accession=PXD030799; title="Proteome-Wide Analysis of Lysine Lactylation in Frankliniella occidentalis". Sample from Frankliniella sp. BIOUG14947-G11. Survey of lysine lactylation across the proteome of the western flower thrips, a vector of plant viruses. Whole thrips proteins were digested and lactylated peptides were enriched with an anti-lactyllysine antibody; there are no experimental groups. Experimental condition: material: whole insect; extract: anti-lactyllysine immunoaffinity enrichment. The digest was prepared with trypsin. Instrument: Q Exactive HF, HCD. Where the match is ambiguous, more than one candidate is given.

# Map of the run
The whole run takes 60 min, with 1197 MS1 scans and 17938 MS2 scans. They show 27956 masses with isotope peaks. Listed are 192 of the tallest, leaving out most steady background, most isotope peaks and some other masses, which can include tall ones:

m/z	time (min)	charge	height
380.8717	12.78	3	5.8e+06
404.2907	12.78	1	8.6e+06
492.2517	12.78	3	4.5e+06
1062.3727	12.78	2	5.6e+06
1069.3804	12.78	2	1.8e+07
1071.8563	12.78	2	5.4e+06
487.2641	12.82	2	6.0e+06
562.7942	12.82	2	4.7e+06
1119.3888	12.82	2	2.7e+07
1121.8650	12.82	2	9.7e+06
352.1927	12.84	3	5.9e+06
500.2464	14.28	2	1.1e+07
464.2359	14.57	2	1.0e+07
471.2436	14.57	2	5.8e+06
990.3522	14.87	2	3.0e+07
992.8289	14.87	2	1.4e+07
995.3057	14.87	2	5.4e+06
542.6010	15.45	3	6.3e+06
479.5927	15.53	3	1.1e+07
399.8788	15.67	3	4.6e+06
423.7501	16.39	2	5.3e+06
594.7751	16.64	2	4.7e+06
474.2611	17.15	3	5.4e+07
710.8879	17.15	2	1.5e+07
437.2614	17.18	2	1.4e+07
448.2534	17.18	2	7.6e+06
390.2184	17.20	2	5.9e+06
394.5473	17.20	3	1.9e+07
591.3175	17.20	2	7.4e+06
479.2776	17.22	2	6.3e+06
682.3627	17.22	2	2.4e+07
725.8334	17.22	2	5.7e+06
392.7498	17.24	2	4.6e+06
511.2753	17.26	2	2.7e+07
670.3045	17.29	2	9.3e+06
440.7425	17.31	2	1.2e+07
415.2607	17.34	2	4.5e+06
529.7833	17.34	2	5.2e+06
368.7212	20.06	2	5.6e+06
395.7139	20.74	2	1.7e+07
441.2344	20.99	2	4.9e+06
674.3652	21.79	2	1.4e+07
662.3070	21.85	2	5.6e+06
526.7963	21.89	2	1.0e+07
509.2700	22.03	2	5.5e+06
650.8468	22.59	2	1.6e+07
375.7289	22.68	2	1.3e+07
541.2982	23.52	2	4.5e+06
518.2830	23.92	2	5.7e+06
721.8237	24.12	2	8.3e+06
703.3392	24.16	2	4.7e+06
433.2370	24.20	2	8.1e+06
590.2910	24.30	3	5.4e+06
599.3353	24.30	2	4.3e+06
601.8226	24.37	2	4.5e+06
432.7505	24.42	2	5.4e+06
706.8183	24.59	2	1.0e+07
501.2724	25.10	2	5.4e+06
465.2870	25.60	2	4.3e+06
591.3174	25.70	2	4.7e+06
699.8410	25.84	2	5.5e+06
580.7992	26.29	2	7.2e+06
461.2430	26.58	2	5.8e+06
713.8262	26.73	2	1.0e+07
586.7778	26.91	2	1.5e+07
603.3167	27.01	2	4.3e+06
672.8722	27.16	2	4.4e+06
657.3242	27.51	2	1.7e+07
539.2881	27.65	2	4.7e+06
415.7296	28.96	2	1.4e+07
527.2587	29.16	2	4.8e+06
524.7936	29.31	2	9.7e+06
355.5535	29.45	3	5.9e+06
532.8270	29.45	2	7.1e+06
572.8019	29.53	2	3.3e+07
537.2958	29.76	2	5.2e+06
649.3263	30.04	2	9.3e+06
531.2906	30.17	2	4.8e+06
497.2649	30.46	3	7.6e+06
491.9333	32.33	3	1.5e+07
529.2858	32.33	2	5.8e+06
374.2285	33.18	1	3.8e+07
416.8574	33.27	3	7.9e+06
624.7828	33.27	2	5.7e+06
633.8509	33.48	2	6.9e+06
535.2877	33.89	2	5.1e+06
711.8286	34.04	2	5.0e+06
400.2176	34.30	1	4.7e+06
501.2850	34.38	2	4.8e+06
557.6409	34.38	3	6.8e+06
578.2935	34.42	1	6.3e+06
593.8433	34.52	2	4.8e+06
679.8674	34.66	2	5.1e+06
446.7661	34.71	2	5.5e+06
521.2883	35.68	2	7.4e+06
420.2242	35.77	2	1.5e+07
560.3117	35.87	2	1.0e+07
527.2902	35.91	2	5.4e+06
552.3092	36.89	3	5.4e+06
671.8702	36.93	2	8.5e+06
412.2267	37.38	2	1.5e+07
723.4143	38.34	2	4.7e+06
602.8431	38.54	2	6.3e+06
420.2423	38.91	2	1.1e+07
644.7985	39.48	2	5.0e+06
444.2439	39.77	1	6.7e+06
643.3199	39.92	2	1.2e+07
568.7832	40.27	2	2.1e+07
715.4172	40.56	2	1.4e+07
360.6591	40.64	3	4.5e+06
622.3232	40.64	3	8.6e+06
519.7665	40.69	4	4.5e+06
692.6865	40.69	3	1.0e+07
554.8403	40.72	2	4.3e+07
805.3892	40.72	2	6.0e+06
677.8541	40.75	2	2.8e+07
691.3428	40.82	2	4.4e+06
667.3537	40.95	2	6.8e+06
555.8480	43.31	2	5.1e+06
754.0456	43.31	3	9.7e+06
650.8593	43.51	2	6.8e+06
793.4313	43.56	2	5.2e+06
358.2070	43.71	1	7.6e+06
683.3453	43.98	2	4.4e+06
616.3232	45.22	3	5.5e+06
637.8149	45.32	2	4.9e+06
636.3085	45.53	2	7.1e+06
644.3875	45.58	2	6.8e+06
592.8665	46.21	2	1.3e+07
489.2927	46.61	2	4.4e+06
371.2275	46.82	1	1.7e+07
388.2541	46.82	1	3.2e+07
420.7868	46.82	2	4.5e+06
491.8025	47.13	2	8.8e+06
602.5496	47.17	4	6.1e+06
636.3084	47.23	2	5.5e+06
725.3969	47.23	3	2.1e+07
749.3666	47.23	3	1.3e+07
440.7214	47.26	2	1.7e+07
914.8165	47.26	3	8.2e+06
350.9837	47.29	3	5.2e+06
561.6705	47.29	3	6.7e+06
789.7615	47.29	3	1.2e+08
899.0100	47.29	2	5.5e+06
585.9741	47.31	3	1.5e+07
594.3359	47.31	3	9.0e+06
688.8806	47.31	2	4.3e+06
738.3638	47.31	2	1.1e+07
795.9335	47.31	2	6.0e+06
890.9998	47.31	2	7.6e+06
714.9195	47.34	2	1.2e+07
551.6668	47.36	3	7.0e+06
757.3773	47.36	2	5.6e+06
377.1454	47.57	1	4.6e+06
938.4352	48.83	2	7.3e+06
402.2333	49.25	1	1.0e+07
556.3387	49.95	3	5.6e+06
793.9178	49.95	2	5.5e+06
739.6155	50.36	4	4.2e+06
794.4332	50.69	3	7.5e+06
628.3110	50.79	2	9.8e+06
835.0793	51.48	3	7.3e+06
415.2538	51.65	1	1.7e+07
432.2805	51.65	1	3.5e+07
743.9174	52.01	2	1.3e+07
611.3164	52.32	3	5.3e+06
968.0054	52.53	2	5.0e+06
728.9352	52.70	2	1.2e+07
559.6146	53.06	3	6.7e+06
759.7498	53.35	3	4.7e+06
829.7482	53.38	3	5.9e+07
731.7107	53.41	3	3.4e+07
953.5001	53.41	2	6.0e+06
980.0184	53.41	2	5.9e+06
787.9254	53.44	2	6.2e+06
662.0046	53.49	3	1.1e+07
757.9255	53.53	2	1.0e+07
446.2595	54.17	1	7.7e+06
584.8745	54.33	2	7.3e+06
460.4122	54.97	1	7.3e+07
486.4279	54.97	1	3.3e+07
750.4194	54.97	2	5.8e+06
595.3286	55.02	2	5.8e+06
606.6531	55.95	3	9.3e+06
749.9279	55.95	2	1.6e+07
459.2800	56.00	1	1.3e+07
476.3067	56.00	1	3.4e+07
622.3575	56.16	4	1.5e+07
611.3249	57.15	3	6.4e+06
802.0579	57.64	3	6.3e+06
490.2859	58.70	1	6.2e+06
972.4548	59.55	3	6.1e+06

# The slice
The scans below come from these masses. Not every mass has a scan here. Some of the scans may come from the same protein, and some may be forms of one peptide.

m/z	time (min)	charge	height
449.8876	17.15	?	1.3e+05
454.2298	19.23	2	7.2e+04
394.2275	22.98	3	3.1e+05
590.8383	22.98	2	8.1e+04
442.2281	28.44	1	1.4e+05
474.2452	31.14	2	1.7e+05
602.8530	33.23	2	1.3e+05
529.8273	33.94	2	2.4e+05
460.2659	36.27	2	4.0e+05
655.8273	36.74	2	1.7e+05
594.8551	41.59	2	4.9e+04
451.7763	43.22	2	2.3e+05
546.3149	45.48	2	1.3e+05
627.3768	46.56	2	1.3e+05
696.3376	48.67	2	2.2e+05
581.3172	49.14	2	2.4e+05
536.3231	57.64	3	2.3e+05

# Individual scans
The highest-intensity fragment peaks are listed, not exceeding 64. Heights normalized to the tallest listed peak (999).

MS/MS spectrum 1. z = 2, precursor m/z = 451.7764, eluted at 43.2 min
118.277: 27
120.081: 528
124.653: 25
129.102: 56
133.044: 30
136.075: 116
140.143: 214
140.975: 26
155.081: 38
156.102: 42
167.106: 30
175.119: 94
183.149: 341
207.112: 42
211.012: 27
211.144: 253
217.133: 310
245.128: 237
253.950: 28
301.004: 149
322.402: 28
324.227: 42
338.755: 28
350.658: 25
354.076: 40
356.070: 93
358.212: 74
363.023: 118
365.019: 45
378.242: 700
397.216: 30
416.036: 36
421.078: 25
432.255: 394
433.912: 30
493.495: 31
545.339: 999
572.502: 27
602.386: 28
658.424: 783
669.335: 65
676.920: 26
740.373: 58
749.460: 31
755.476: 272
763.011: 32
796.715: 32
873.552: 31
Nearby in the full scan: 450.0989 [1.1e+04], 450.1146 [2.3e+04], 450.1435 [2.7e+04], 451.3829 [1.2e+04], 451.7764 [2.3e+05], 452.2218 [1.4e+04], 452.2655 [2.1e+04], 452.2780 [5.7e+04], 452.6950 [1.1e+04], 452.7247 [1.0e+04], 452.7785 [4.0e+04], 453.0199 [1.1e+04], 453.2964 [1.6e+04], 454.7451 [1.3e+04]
Leading candidate: FPIIGK(lac)R (0.90)
Protein: Glycerol-3-phosphate dehydrogenase (LOC113204853, A0A9C6U246, Frankliniella occidentalis)
Fragment annotation: imm(F) (120.081); y1 (175.119); int. PI-CO (183.149); int. PI (211.144); a2 (217.133); b2 (245.128); int. PII (324.227); b3 (358.212); y6²⁺ (378.242); y3 (432.255); y4 (545.339); y5 (658.424); y6 (755.476)

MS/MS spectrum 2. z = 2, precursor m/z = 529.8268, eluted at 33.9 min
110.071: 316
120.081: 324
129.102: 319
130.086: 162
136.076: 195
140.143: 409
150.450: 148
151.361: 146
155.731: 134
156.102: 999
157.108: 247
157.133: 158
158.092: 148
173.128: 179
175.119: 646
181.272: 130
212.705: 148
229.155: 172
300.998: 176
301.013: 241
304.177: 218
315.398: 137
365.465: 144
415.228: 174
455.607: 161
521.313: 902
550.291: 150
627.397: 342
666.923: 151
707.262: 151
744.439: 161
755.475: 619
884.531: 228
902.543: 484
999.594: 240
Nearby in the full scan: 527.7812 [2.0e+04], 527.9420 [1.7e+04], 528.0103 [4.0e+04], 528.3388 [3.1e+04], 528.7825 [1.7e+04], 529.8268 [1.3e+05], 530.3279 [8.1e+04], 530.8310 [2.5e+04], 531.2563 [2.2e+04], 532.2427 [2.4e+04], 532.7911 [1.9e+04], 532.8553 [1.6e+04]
Leading candidate: RFPIIGK(lac)R (0.90)
Protein: Glycerol-3-phosphate dehydrogenase (LOC113204853, A0A9C6U246, Frankliniella occidentalis)
Fragment annotation: imm(F) (120.081); y1-H2O (157.108); y1-NH3 (158.092); y1 (175.119); b2 (304.177); y3-NH3 (415.228); precursor-NH3²⁺ (521.313); b5 (627.397); y6 (755.475); b7 (884.531); y7 (902.543)

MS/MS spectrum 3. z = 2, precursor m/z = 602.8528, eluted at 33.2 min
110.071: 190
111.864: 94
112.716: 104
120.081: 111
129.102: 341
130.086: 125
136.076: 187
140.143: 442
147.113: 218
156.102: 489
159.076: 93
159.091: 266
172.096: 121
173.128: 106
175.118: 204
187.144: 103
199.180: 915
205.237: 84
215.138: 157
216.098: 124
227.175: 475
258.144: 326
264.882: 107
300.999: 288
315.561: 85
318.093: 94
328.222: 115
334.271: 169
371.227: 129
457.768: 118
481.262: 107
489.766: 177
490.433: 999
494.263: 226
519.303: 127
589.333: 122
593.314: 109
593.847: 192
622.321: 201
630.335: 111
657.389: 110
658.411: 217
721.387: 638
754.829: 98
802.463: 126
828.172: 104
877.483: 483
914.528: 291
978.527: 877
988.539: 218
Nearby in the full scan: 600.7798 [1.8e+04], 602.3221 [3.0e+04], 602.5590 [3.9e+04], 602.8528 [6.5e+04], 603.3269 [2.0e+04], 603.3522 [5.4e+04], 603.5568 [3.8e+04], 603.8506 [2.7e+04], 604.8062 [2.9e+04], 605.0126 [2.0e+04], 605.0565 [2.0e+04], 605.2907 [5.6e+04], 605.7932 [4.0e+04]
Leading candidate: ILTGVVQK(lac)M(ox)K (0.90)
Protein: Small ribosomal subunit protein uS17 (LOC113206082, A0A6J1SEN7, Frankliniella occidentalis)
Fragment annotation: y1-H2O (129.102); y1-NH3 (130.086); y1 (147.113); a2 (199.180); b2 (227.175); int. TGV (258.144); b3 (328.222); int. LTGV (371.227); y8-CH4SO²⁺ (457.768); y8²⁺ (489.766); y3 (494.263); precursor-H2O²⁺ (593.847); y4 (622.321); y5-CH4SO (657.389); y5 (721.387); y7 (877.483); y8-CH4SO (914.528); y8 (978.527)

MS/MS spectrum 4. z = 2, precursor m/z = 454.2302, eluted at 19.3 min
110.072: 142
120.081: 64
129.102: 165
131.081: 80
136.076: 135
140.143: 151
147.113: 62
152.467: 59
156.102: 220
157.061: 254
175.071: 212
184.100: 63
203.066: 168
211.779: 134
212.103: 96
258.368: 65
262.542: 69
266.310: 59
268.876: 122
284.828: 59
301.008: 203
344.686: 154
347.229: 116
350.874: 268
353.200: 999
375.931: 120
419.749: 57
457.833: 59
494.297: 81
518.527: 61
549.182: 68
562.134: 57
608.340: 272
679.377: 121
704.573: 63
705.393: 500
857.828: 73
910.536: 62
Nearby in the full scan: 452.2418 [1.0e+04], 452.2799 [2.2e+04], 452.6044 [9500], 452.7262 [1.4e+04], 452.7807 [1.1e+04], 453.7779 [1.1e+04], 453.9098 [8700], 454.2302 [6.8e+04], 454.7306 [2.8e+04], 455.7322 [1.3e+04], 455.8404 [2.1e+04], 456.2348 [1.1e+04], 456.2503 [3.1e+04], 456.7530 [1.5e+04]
Leading candidate: SDPNFK(lac)K (0.90)
Protein: Mitochondrial import receptor subunit TOM20 homolog (LOC113204389, A0A6J1S2X8, Frankliniella occidentalis)
Fragment annotation: imm(F) (120.081); y1-H2O (129.102); y1 (147.113); a2 (175.071); b2 (203.066); int. PN (212.103); y5-NH3²⁺ (344.686); y2 (347.229); y5²⁺ (353.200); y3 (494.297); y4 (608.340); y5 (705.393)

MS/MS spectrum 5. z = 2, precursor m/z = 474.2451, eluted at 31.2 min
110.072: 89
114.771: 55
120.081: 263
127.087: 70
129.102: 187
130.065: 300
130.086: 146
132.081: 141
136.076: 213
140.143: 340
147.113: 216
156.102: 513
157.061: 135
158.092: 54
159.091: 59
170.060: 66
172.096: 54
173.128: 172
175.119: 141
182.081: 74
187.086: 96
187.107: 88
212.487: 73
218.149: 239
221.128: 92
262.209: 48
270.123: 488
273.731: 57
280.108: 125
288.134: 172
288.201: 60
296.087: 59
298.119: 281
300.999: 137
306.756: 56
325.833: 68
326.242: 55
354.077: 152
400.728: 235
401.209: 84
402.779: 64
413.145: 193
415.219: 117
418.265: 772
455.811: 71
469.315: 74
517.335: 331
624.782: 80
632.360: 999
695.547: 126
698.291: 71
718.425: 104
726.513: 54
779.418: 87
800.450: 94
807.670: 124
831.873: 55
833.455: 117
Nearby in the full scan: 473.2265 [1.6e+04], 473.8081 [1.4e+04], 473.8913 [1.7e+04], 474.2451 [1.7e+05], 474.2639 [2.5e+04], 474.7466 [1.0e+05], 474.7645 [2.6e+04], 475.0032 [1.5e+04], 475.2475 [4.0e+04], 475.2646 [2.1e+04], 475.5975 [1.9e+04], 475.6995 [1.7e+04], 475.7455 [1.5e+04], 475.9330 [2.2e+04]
Leading candidate: EWDVK(lac)AK (0.90)
Protein: Glycerol-3-phosphate dehydrogenase (LOC113204853, A0A9C6U246, Frankliniella occidentalis)
Fragment annotation: y1-H2O (129.102); y1-NH3 (130.086); y1 (147.113); imm(W) (159.091); y2 (218.149); a2 (288.134); b2-H2O (298.119); y6-NH3²⁺ (401.209); b3-H2O (413.145); int. DVK(lac) (415.219); y3 (418.265); y4 (517.335); y5 (632.360)

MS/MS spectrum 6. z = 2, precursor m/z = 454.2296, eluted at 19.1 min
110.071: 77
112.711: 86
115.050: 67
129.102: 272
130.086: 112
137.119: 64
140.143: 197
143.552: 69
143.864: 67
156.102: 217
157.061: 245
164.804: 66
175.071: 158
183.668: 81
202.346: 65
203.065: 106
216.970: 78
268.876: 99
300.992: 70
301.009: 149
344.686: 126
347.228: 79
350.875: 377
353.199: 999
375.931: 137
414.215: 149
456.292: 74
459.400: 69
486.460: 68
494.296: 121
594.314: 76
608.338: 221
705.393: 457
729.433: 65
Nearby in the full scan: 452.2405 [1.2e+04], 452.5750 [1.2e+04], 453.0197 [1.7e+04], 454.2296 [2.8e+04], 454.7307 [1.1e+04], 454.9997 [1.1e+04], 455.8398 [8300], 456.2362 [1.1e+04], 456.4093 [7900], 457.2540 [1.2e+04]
Same precursor as scan 4 and at about the same time. Shared peaks include scan 4's b2, y2, y3, y4, y5 and y5²⁺.
Leading candidate: SDPNFK(lac)K (0.90)
Protein: Mitochondrial import receptor subunit TOM20 homolog (LOC113204389, A0A6J1S2X8, Frankliniella occidentalis)
Fragment annotation: y1-H2O (129.102); y1-NH3 (130.086); a2 (175.071); b2 (203.065); y5-NH3²⁺ (344.686); y2 (347.228); y5²⁺ (353.199); y3 (494.296); y4 (608.338); y5 (705.393)

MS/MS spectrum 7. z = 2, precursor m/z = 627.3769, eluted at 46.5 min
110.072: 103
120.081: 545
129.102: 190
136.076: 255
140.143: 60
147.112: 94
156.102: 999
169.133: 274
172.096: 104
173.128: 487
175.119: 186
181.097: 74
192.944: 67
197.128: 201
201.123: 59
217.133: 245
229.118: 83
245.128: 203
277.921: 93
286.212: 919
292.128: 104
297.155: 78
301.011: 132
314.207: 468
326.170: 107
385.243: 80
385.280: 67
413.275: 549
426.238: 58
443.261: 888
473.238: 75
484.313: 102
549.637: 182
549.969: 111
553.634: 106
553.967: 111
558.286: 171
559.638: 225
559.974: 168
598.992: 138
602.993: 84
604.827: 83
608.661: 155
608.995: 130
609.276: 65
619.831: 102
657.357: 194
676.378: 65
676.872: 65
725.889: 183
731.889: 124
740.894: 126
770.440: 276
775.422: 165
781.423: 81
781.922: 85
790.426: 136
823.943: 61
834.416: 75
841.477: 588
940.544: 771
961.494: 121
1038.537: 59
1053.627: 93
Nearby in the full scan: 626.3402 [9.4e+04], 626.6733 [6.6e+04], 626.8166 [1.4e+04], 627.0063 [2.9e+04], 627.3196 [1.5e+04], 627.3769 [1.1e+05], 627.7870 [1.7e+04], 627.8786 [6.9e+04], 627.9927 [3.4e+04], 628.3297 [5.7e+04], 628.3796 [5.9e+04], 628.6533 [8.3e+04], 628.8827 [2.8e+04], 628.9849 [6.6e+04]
Leading candidate: K(lac)LVALVDPAQK (0.90)
Protein: NADH-cytochrome b5 reductase (LOC113212916, A0A6J1T2S0, Frankliniella occidentalis)
Fragment annotation: y1-H2O (129.102); y1 (147.112); a1 (173.128); a2 (286.212); int. PAQ (297.155); b2 (314.207); a3 (385.280); b3 (413.275); y4-NH3 (426.238); y4 (443.261); b4 (484.313); y5 (558.286); y6 (657.357); y7 (770.440); y8 (841.477); y9 (940.544); y10 (1053.627)

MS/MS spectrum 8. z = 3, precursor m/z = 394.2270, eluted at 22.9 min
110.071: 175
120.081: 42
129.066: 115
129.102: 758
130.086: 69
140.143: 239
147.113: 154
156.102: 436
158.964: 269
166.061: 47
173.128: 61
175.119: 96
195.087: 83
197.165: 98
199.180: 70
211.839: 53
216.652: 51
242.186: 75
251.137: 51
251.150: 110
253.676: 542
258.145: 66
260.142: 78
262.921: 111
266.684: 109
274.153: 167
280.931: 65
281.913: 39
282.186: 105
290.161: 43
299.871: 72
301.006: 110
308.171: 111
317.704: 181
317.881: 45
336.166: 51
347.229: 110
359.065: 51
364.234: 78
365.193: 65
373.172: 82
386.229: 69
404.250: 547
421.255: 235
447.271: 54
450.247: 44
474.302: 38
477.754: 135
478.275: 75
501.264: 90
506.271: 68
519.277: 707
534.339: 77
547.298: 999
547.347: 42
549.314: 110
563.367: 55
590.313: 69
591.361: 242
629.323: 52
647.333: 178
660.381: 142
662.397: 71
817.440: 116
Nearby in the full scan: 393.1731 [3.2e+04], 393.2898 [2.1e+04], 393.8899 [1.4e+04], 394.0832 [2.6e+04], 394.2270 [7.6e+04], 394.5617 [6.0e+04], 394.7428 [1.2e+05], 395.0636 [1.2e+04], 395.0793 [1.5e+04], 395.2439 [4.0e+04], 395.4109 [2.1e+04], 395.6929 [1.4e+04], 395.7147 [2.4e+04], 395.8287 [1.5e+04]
Leading candidate: LIHGIGADGK(lac)K (0.90)
Protein: Glycerol-3-phosphate dehydrogenase (LOC113204853, A0A9C6U246, Frankliniella occidentalis)
Fragment annotation: imm(H) (110.071); y1-H2O (129.102); y1-NH3 (130.086); y1 (147.113); a2 (199.180); y4-H2O²⁺ (251.137); y4²⁺ (260.142); int. IHG (308.171); y2 (347.229); b3 (364.234); int. HGIG (365.193); int. DGK(lac) (373.172); y3 (404.250); b4 (421.255); y9²⁺ (477.754); y4-H2O (501.264); y4 (519.277); b5 (534.339); a6 (563.367); y5 (590.313); b6 (591.361); y6-H2O (629.323); y6 (647.333); b7 (662.397); y8 (817.440)

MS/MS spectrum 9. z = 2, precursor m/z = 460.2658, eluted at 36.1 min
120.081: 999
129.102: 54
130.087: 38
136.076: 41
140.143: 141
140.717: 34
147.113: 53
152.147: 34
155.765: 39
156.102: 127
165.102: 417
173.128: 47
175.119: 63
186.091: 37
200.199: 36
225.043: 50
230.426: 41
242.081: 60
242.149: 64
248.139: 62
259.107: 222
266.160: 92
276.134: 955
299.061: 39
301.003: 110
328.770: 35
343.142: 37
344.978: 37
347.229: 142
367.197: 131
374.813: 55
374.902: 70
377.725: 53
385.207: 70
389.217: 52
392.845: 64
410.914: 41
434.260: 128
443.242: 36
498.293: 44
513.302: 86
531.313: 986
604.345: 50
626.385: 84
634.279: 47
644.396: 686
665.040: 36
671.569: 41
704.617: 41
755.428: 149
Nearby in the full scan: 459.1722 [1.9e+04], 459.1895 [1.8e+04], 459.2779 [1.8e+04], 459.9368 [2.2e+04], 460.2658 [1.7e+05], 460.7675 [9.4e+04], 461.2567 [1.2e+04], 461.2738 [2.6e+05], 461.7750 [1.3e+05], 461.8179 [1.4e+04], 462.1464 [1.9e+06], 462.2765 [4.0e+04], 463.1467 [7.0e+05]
Leading candidate: FQLPSK(lac)K (0.90)
Protein: NADH-cytochrome b5 reductase (LOC113212916, A0A6J1T2S0, Frankliniella occidentalis)
Fragment annotation: imm(F) (120.081); y1-H2O (129.102); y1-NH3 (130.087); y1 (147.113); int. QL (242.149); a2 (248.139); b2-NH3 (259.107); y4²⁺ (266.160); b2 (276.134); y2 (347.229); int. PSK(lac)-H2O (367.197); y6-H2O²⁺ (377.725); int. PSK(lac) (385.207); b3 (389.217); y3 (434.260); int. LPSK(lac) (498.293); y4-H2O (513.302); y4 (531.313); y5-H2O (626.385); y5 (644.396); y6-NH3 (755.428)

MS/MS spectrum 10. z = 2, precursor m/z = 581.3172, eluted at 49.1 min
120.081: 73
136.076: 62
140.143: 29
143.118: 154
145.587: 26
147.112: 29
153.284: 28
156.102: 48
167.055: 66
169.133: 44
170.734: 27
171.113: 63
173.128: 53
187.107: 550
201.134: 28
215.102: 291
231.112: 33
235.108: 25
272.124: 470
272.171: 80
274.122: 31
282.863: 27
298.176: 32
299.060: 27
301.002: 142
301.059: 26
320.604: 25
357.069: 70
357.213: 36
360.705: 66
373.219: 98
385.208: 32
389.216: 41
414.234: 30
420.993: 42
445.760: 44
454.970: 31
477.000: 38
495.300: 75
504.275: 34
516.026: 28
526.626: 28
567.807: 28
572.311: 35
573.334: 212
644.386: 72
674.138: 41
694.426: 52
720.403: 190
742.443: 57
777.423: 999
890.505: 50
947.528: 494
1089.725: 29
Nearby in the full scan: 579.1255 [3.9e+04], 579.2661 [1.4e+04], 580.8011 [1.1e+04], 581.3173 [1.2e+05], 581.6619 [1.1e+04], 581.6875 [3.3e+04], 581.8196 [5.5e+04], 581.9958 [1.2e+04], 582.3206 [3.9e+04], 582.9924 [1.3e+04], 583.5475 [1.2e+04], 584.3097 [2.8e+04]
Leading candidate: DVGLGFK(lac)TPR (0.90)
Protein: Small ribosomal subunit protein uS17 (LOC113206082, A0A6J1SEN7, Frankliniella occidentalis)
Fragment annotation: imm(F) (120.081); int. GL-CO (143.118); int. GL (171.113); a2 (187.107); b2 (215.102); b3 (272.124); y2 (272.171); a4 (357.213); y5²⁺ (360.705); y3 (373.219); b4 (385.208); y6²⁺ (389.216); y7²⁺ (445.760); precursor-H2O²⁺ (572.311); y4 (573.334); y5 (720.403); y6 (777.423); y7 (890.505); y8 (947.528)

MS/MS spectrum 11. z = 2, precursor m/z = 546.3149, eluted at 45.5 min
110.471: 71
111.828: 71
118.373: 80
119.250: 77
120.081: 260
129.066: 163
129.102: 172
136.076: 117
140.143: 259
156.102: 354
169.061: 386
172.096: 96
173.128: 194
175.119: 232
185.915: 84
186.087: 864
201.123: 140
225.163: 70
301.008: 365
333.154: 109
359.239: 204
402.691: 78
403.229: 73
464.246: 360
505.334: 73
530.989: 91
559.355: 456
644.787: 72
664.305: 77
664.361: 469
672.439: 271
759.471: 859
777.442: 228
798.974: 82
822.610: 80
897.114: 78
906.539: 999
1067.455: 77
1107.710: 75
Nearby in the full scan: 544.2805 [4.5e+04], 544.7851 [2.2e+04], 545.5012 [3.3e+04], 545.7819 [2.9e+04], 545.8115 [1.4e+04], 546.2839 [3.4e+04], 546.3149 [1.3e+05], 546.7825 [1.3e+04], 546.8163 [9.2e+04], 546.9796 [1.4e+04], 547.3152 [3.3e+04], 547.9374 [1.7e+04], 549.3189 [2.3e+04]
Leading candidate: GQFSIK(lac)ALR (0.90)
Protein: NADH-cytochrome b5 reductase (LOC113212916, A0A6J1T2S0, Frankliniella occidentalis)
Fragment annotation: imm(F) (120.081); b2-NH3 (169.061); int. SI-CO (173.128); y1 (175.119); b2 (186.087); int. SI (201.123); b3 (333.154); y3 (359.239); y4 (559.355); y5 (672.439); y6 (759.471); y7 (906.539)

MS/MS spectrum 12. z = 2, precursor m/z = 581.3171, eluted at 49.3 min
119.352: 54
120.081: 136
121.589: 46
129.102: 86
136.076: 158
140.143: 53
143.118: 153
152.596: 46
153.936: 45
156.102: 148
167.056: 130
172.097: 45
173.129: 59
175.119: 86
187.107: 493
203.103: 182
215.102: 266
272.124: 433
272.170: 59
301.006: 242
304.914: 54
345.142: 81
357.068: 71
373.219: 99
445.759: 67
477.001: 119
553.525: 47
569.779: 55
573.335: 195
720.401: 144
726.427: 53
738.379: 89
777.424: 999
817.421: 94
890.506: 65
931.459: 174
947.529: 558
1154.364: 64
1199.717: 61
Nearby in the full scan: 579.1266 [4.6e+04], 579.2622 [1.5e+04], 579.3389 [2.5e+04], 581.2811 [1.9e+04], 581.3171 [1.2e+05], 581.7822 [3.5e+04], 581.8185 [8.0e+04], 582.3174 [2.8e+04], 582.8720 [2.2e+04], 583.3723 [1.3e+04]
Same precursor as scan 10 and at about the same time. The peaks in common include scan 10's y2, y3, y4, y5, y6, y7, y7²⁺ and y8.
Leading candidate: DVGLGFK(lac)TPR (0.90)
Protein: Small ribosomal subunit protein uS17 (LOC113206082, A0A6J1SEN7, Frankliniella occidentalis)
Fragment annotation: imm(F) (120.081); y1 (175.119); a2 (187.107); b2 (215.102); b3 (272.124); y2 (272.170); y3 (373.219); y7²⁺ (445.759); y4 (573.335); y5 (720.401); y6 (777.424); y7 (890.506); y8 (947.529)

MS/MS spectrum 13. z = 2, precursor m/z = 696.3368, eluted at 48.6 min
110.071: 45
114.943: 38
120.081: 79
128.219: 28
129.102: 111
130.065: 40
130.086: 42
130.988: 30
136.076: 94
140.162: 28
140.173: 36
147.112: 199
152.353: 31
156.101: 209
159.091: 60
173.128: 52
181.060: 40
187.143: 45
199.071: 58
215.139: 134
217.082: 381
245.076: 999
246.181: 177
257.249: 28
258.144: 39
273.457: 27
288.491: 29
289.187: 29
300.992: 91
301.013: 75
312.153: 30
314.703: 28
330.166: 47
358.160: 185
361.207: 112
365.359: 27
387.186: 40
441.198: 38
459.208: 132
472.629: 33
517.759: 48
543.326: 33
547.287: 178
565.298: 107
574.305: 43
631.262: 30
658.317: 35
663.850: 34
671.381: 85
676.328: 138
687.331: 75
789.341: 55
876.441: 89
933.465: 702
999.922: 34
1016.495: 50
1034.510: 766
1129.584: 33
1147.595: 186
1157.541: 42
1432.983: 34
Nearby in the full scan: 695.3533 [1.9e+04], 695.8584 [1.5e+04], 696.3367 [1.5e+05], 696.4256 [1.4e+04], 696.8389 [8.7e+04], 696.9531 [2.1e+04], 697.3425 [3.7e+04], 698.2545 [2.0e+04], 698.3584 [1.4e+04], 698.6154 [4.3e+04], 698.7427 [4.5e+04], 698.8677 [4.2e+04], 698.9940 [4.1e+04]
Leading candidate: DELTGK(lac)EWDVK (0.90)
Protein: Glycerol-3-phosphate dehydrogenase (LOC113204853, A0A9C6U246, Frankliniella occidentalis)
Fragment annotation: y1-H2O (129.102); y1-NH3 (130.086); y1 (147.112); imm(W) (159.091); int. LT-CO (187.143); int. LT (215.139); a2 (217.082); b2 (245.076); y2 (246.181); int. GK(lac) (258.144); a3 (330.166); b3 (358.160); y3 (361.207); int. GK(lac)E (387.186); b4-H2O (441.198); b4 (459.208); y8²⁺ (517.759); y4 (547.287); y9-H2O²⁺ (565.298); y9²⁺ (574.305); y5-H2O (658.317); y5 (676.328); precursor-H2O²⁺ (687.331); y6 (876.441); y7 (933.465); y8-H2O (1016.495); y8 (1034.510); y9-H2O (1129.584); y9 (1147.595)

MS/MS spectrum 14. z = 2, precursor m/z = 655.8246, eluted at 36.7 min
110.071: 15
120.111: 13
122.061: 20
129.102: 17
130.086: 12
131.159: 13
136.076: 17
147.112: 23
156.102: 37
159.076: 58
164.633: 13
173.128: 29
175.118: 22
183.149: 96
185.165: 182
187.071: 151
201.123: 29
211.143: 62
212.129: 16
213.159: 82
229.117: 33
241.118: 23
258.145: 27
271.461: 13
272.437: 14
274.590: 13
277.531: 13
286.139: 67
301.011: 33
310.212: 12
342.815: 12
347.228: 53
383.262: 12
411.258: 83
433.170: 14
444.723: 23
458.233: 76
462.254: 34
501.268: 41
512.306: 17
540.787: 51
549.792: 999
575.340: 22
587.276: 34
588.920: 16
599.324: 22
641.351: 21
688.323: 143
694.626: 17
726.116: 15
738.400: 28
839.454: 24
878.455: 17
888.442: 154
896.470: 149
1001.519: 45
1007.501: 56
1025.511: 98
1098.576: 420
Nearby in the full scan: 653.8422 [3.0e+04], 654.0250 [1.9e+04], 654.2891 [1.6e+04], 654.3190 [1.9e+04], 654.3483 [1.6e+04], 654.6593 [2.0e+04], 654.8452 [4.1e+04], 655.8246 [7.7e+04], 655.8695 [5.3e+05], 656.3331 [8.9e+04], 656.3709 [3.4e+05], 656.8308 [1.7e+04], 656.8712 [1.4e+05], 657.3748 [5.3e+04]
Leading candidate: DAVEGTYIDK(lac)K (0.90)
Protein: Small ribosomal subunit protein uS17 (LOC113206082, A0A6J1SEN7, Frankliniella occidentalis)
Fragment annotation: y1-H2O (129.102); y1-NH3 (130.086); imm(Y) (136.076); y1 (147.112); a2 (159.076); b2 (187.071); a3 (258.145); b3 (286.139); y2 (347.228); y3 (462.254); y4 (575.340); y5 (738.400); y6 (839.454); y7-H2O (878.455); y7 (896.470); y8-H2O (1007.501); y8 (1025.511)

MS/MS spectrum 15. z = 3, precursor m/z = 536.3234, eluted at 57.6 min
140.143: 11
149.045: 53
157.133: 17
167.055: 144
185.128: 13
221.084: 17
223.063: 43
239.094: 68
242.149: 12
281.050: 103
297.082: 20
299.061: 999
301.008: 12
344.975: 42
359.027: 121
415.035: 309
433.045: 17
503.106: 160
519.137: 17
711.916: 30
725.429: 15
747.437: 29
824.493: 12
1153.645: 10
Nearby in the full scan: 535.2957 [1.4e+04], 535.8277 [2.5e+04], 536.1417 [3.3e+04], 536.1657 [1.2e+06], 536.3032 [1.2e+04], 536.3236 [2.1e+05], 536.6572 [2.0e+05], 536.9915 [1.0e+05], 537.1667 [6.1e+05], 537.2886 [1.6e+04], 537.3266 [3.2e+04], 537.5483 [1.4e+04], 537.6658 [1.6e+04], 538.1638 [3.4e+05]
Leading candidate: IAGLVEK(lac)VLSHQLK (0.35)
Protein: Dolichyl-diphosphooligosaccharide--protein glycosyltransferase subunit 1 (LOC113207639, A0A6J1SFR6, Frankliniella occidentalis), if the peptide is right
Fragment annotation: a2 (157.133); b2 (185.128); b3 (242.149); y12²⁺ (711.916); y6 (725.429); y13²⁺ (747.437); y7 (824.493); y9 (1153.645)

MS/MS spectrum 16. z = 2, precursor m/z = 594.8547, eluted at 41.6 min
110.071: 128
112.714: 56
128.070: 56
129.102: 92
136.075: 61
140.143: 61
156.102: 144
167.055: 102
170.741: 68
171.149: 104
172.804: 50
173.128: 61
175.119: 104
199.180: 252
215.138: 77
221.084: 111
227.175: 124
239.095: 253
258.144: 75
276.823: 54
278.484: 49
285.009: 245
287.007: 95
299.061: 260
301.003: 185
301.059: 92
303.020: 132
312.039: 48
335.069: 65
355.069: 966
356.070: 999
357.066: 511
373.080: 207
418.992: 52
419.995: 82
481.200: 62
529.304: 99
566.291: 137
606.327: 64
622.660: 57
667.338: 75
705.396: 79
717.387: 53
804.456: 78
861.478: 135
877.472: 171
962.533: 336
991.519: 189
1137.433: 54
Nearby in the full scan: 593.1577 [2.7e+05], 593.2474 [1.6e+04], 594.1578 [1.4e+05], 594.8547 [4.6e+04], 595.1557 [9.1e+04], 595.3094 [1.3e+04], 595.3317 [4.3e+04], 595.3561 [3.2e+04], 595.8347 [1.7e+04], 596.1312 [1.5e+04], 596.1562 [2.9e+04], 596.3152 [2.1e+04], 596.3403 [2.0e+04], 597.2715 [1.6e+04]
Relative to scan 3, the neutral mass is about 16.00 Da lighter. Recurring here: that scan's b2. Moved by the same mass: scan 3's y4 to 606.327, y5 to 705.396, y7 to 861.478, y8 to 962.533.
Leading candidate: ILTGVVQK(lac)MK (0.85); alternatively ILTGVVQKMK(lac) (0.05)
Same sequence; the site is what is uncertain.
Protein: Small ribosomal subunit protein uS17 (LOC113206082, A0A6J1SEN7, Frankliniella occidentalis)
Fragment annotation, assuming the first: y1-H2O (129.102); a2 (199.180); b2 (227.175); y9-H2O²⁺ (529.304); y4 (606.327); y5 (705.396); y6 (804.456); y7 (861.478); y8 (962.533)

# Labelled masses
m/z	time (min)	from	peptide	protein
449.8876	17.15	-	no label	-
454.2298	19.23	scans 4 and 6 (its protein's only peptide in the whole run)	SDPNFK(lac)K	Mitochondrial import receptor subunit TOM20 homolog (A0A6J1S2X8) (rests on one peptide)
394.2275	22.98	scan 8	LIHGIGADGK(lac)K	Glycerol-3-phosphate dehydrogenase (A0A9C6U246)
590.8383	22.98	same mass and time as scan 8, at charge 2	LIHGIGADGK(lac)K	Glycerol-3-phosphate dehydrogenase (A0A9C6U246)
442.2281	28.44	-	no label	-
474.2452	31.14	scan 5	EWDVK(lac)AK	Glycerol-3-phosphate dehydrogenase (A0A9C6U246)
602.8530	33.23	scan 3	ILTGVVQK(lac)M(ox)K	Small ribosomal subunit protein uS17 (A0A6J1SEN7)
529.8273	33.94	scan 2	RFPIIGK(lac)R	Glycerol-3-phosphate dehydrogenase (A0A9C6U246)
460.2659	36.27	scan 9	FQLPSK(lac)K	NADH-cytochrome b5 reductase (A0A6J1T2S0)
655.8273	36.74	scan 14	DAVEGTYIDK(lac)K	Small ribosomal subunit protein uS17 (A0A6J1SEN7)
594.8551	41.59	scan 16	ILTGVVQK(lac)MK (site uncertain)	Small ribosomal subunit protein uS17 (A0A6J1SEN7)
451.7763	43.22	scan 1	FPIIGK(lac)R	Glycerol-3-phosphate dehydrogenase (A0A9C6U246)
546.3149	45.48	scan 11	GQFSIK(lac)ALR	NADH-cytochrome b5 reductase (A0A6J1T2S0)
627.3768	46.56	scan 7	K(lac)LVALVDPAQK	NADH-cytochrome b5 reductase (A0A6J1T2S0)
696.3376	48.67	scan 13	DELTGK(lac)EWDVK	Glycerol-3-phosphate dehydrogenase (A0A9C6U246)
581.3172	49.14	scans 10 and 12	DVGLGFK(lac)TPR	Small ribosomal subunit protein uS17 (A0A6J1SEN7)
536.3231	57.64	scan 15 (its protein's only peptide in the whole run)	IAGLVEK(lac)VLSHQLK (only a guess)	Dolichyl-diphosphooligosaccharide--protein glycosyltransferase subunit 1 (A0A6J1SFR6), if the peptide is right (rests on one peptide)

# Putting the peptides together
- Scans 1, 2, 5, 8 and 13: 5 peptides of Glycerol-3-phosphate dehydrogenase (LOC113204853, A0A9C6U246, Frankliniella occidentalis). These scans cover residues 250-260, 269-281 and 517-524 of its 732 residues.
- Scans 3, 10, 12, 14 and 16: 3 peptides of Small ribosomal subunit protein uS17 (LOC113206082, A0A6J1SEN7, Frankliniella occidentalis). These scans cover residues 36-56 and 69-78 of its 155 residues.
- Scans 7, 9 and 11: 3 peptides of NADH-cytochrome b5 reductase (LOC113212916, A0A6J1T2S0, Frankliniella occidentalis). These scans cover residues 42-52, 72-78 and 165-173 of its 311 residues.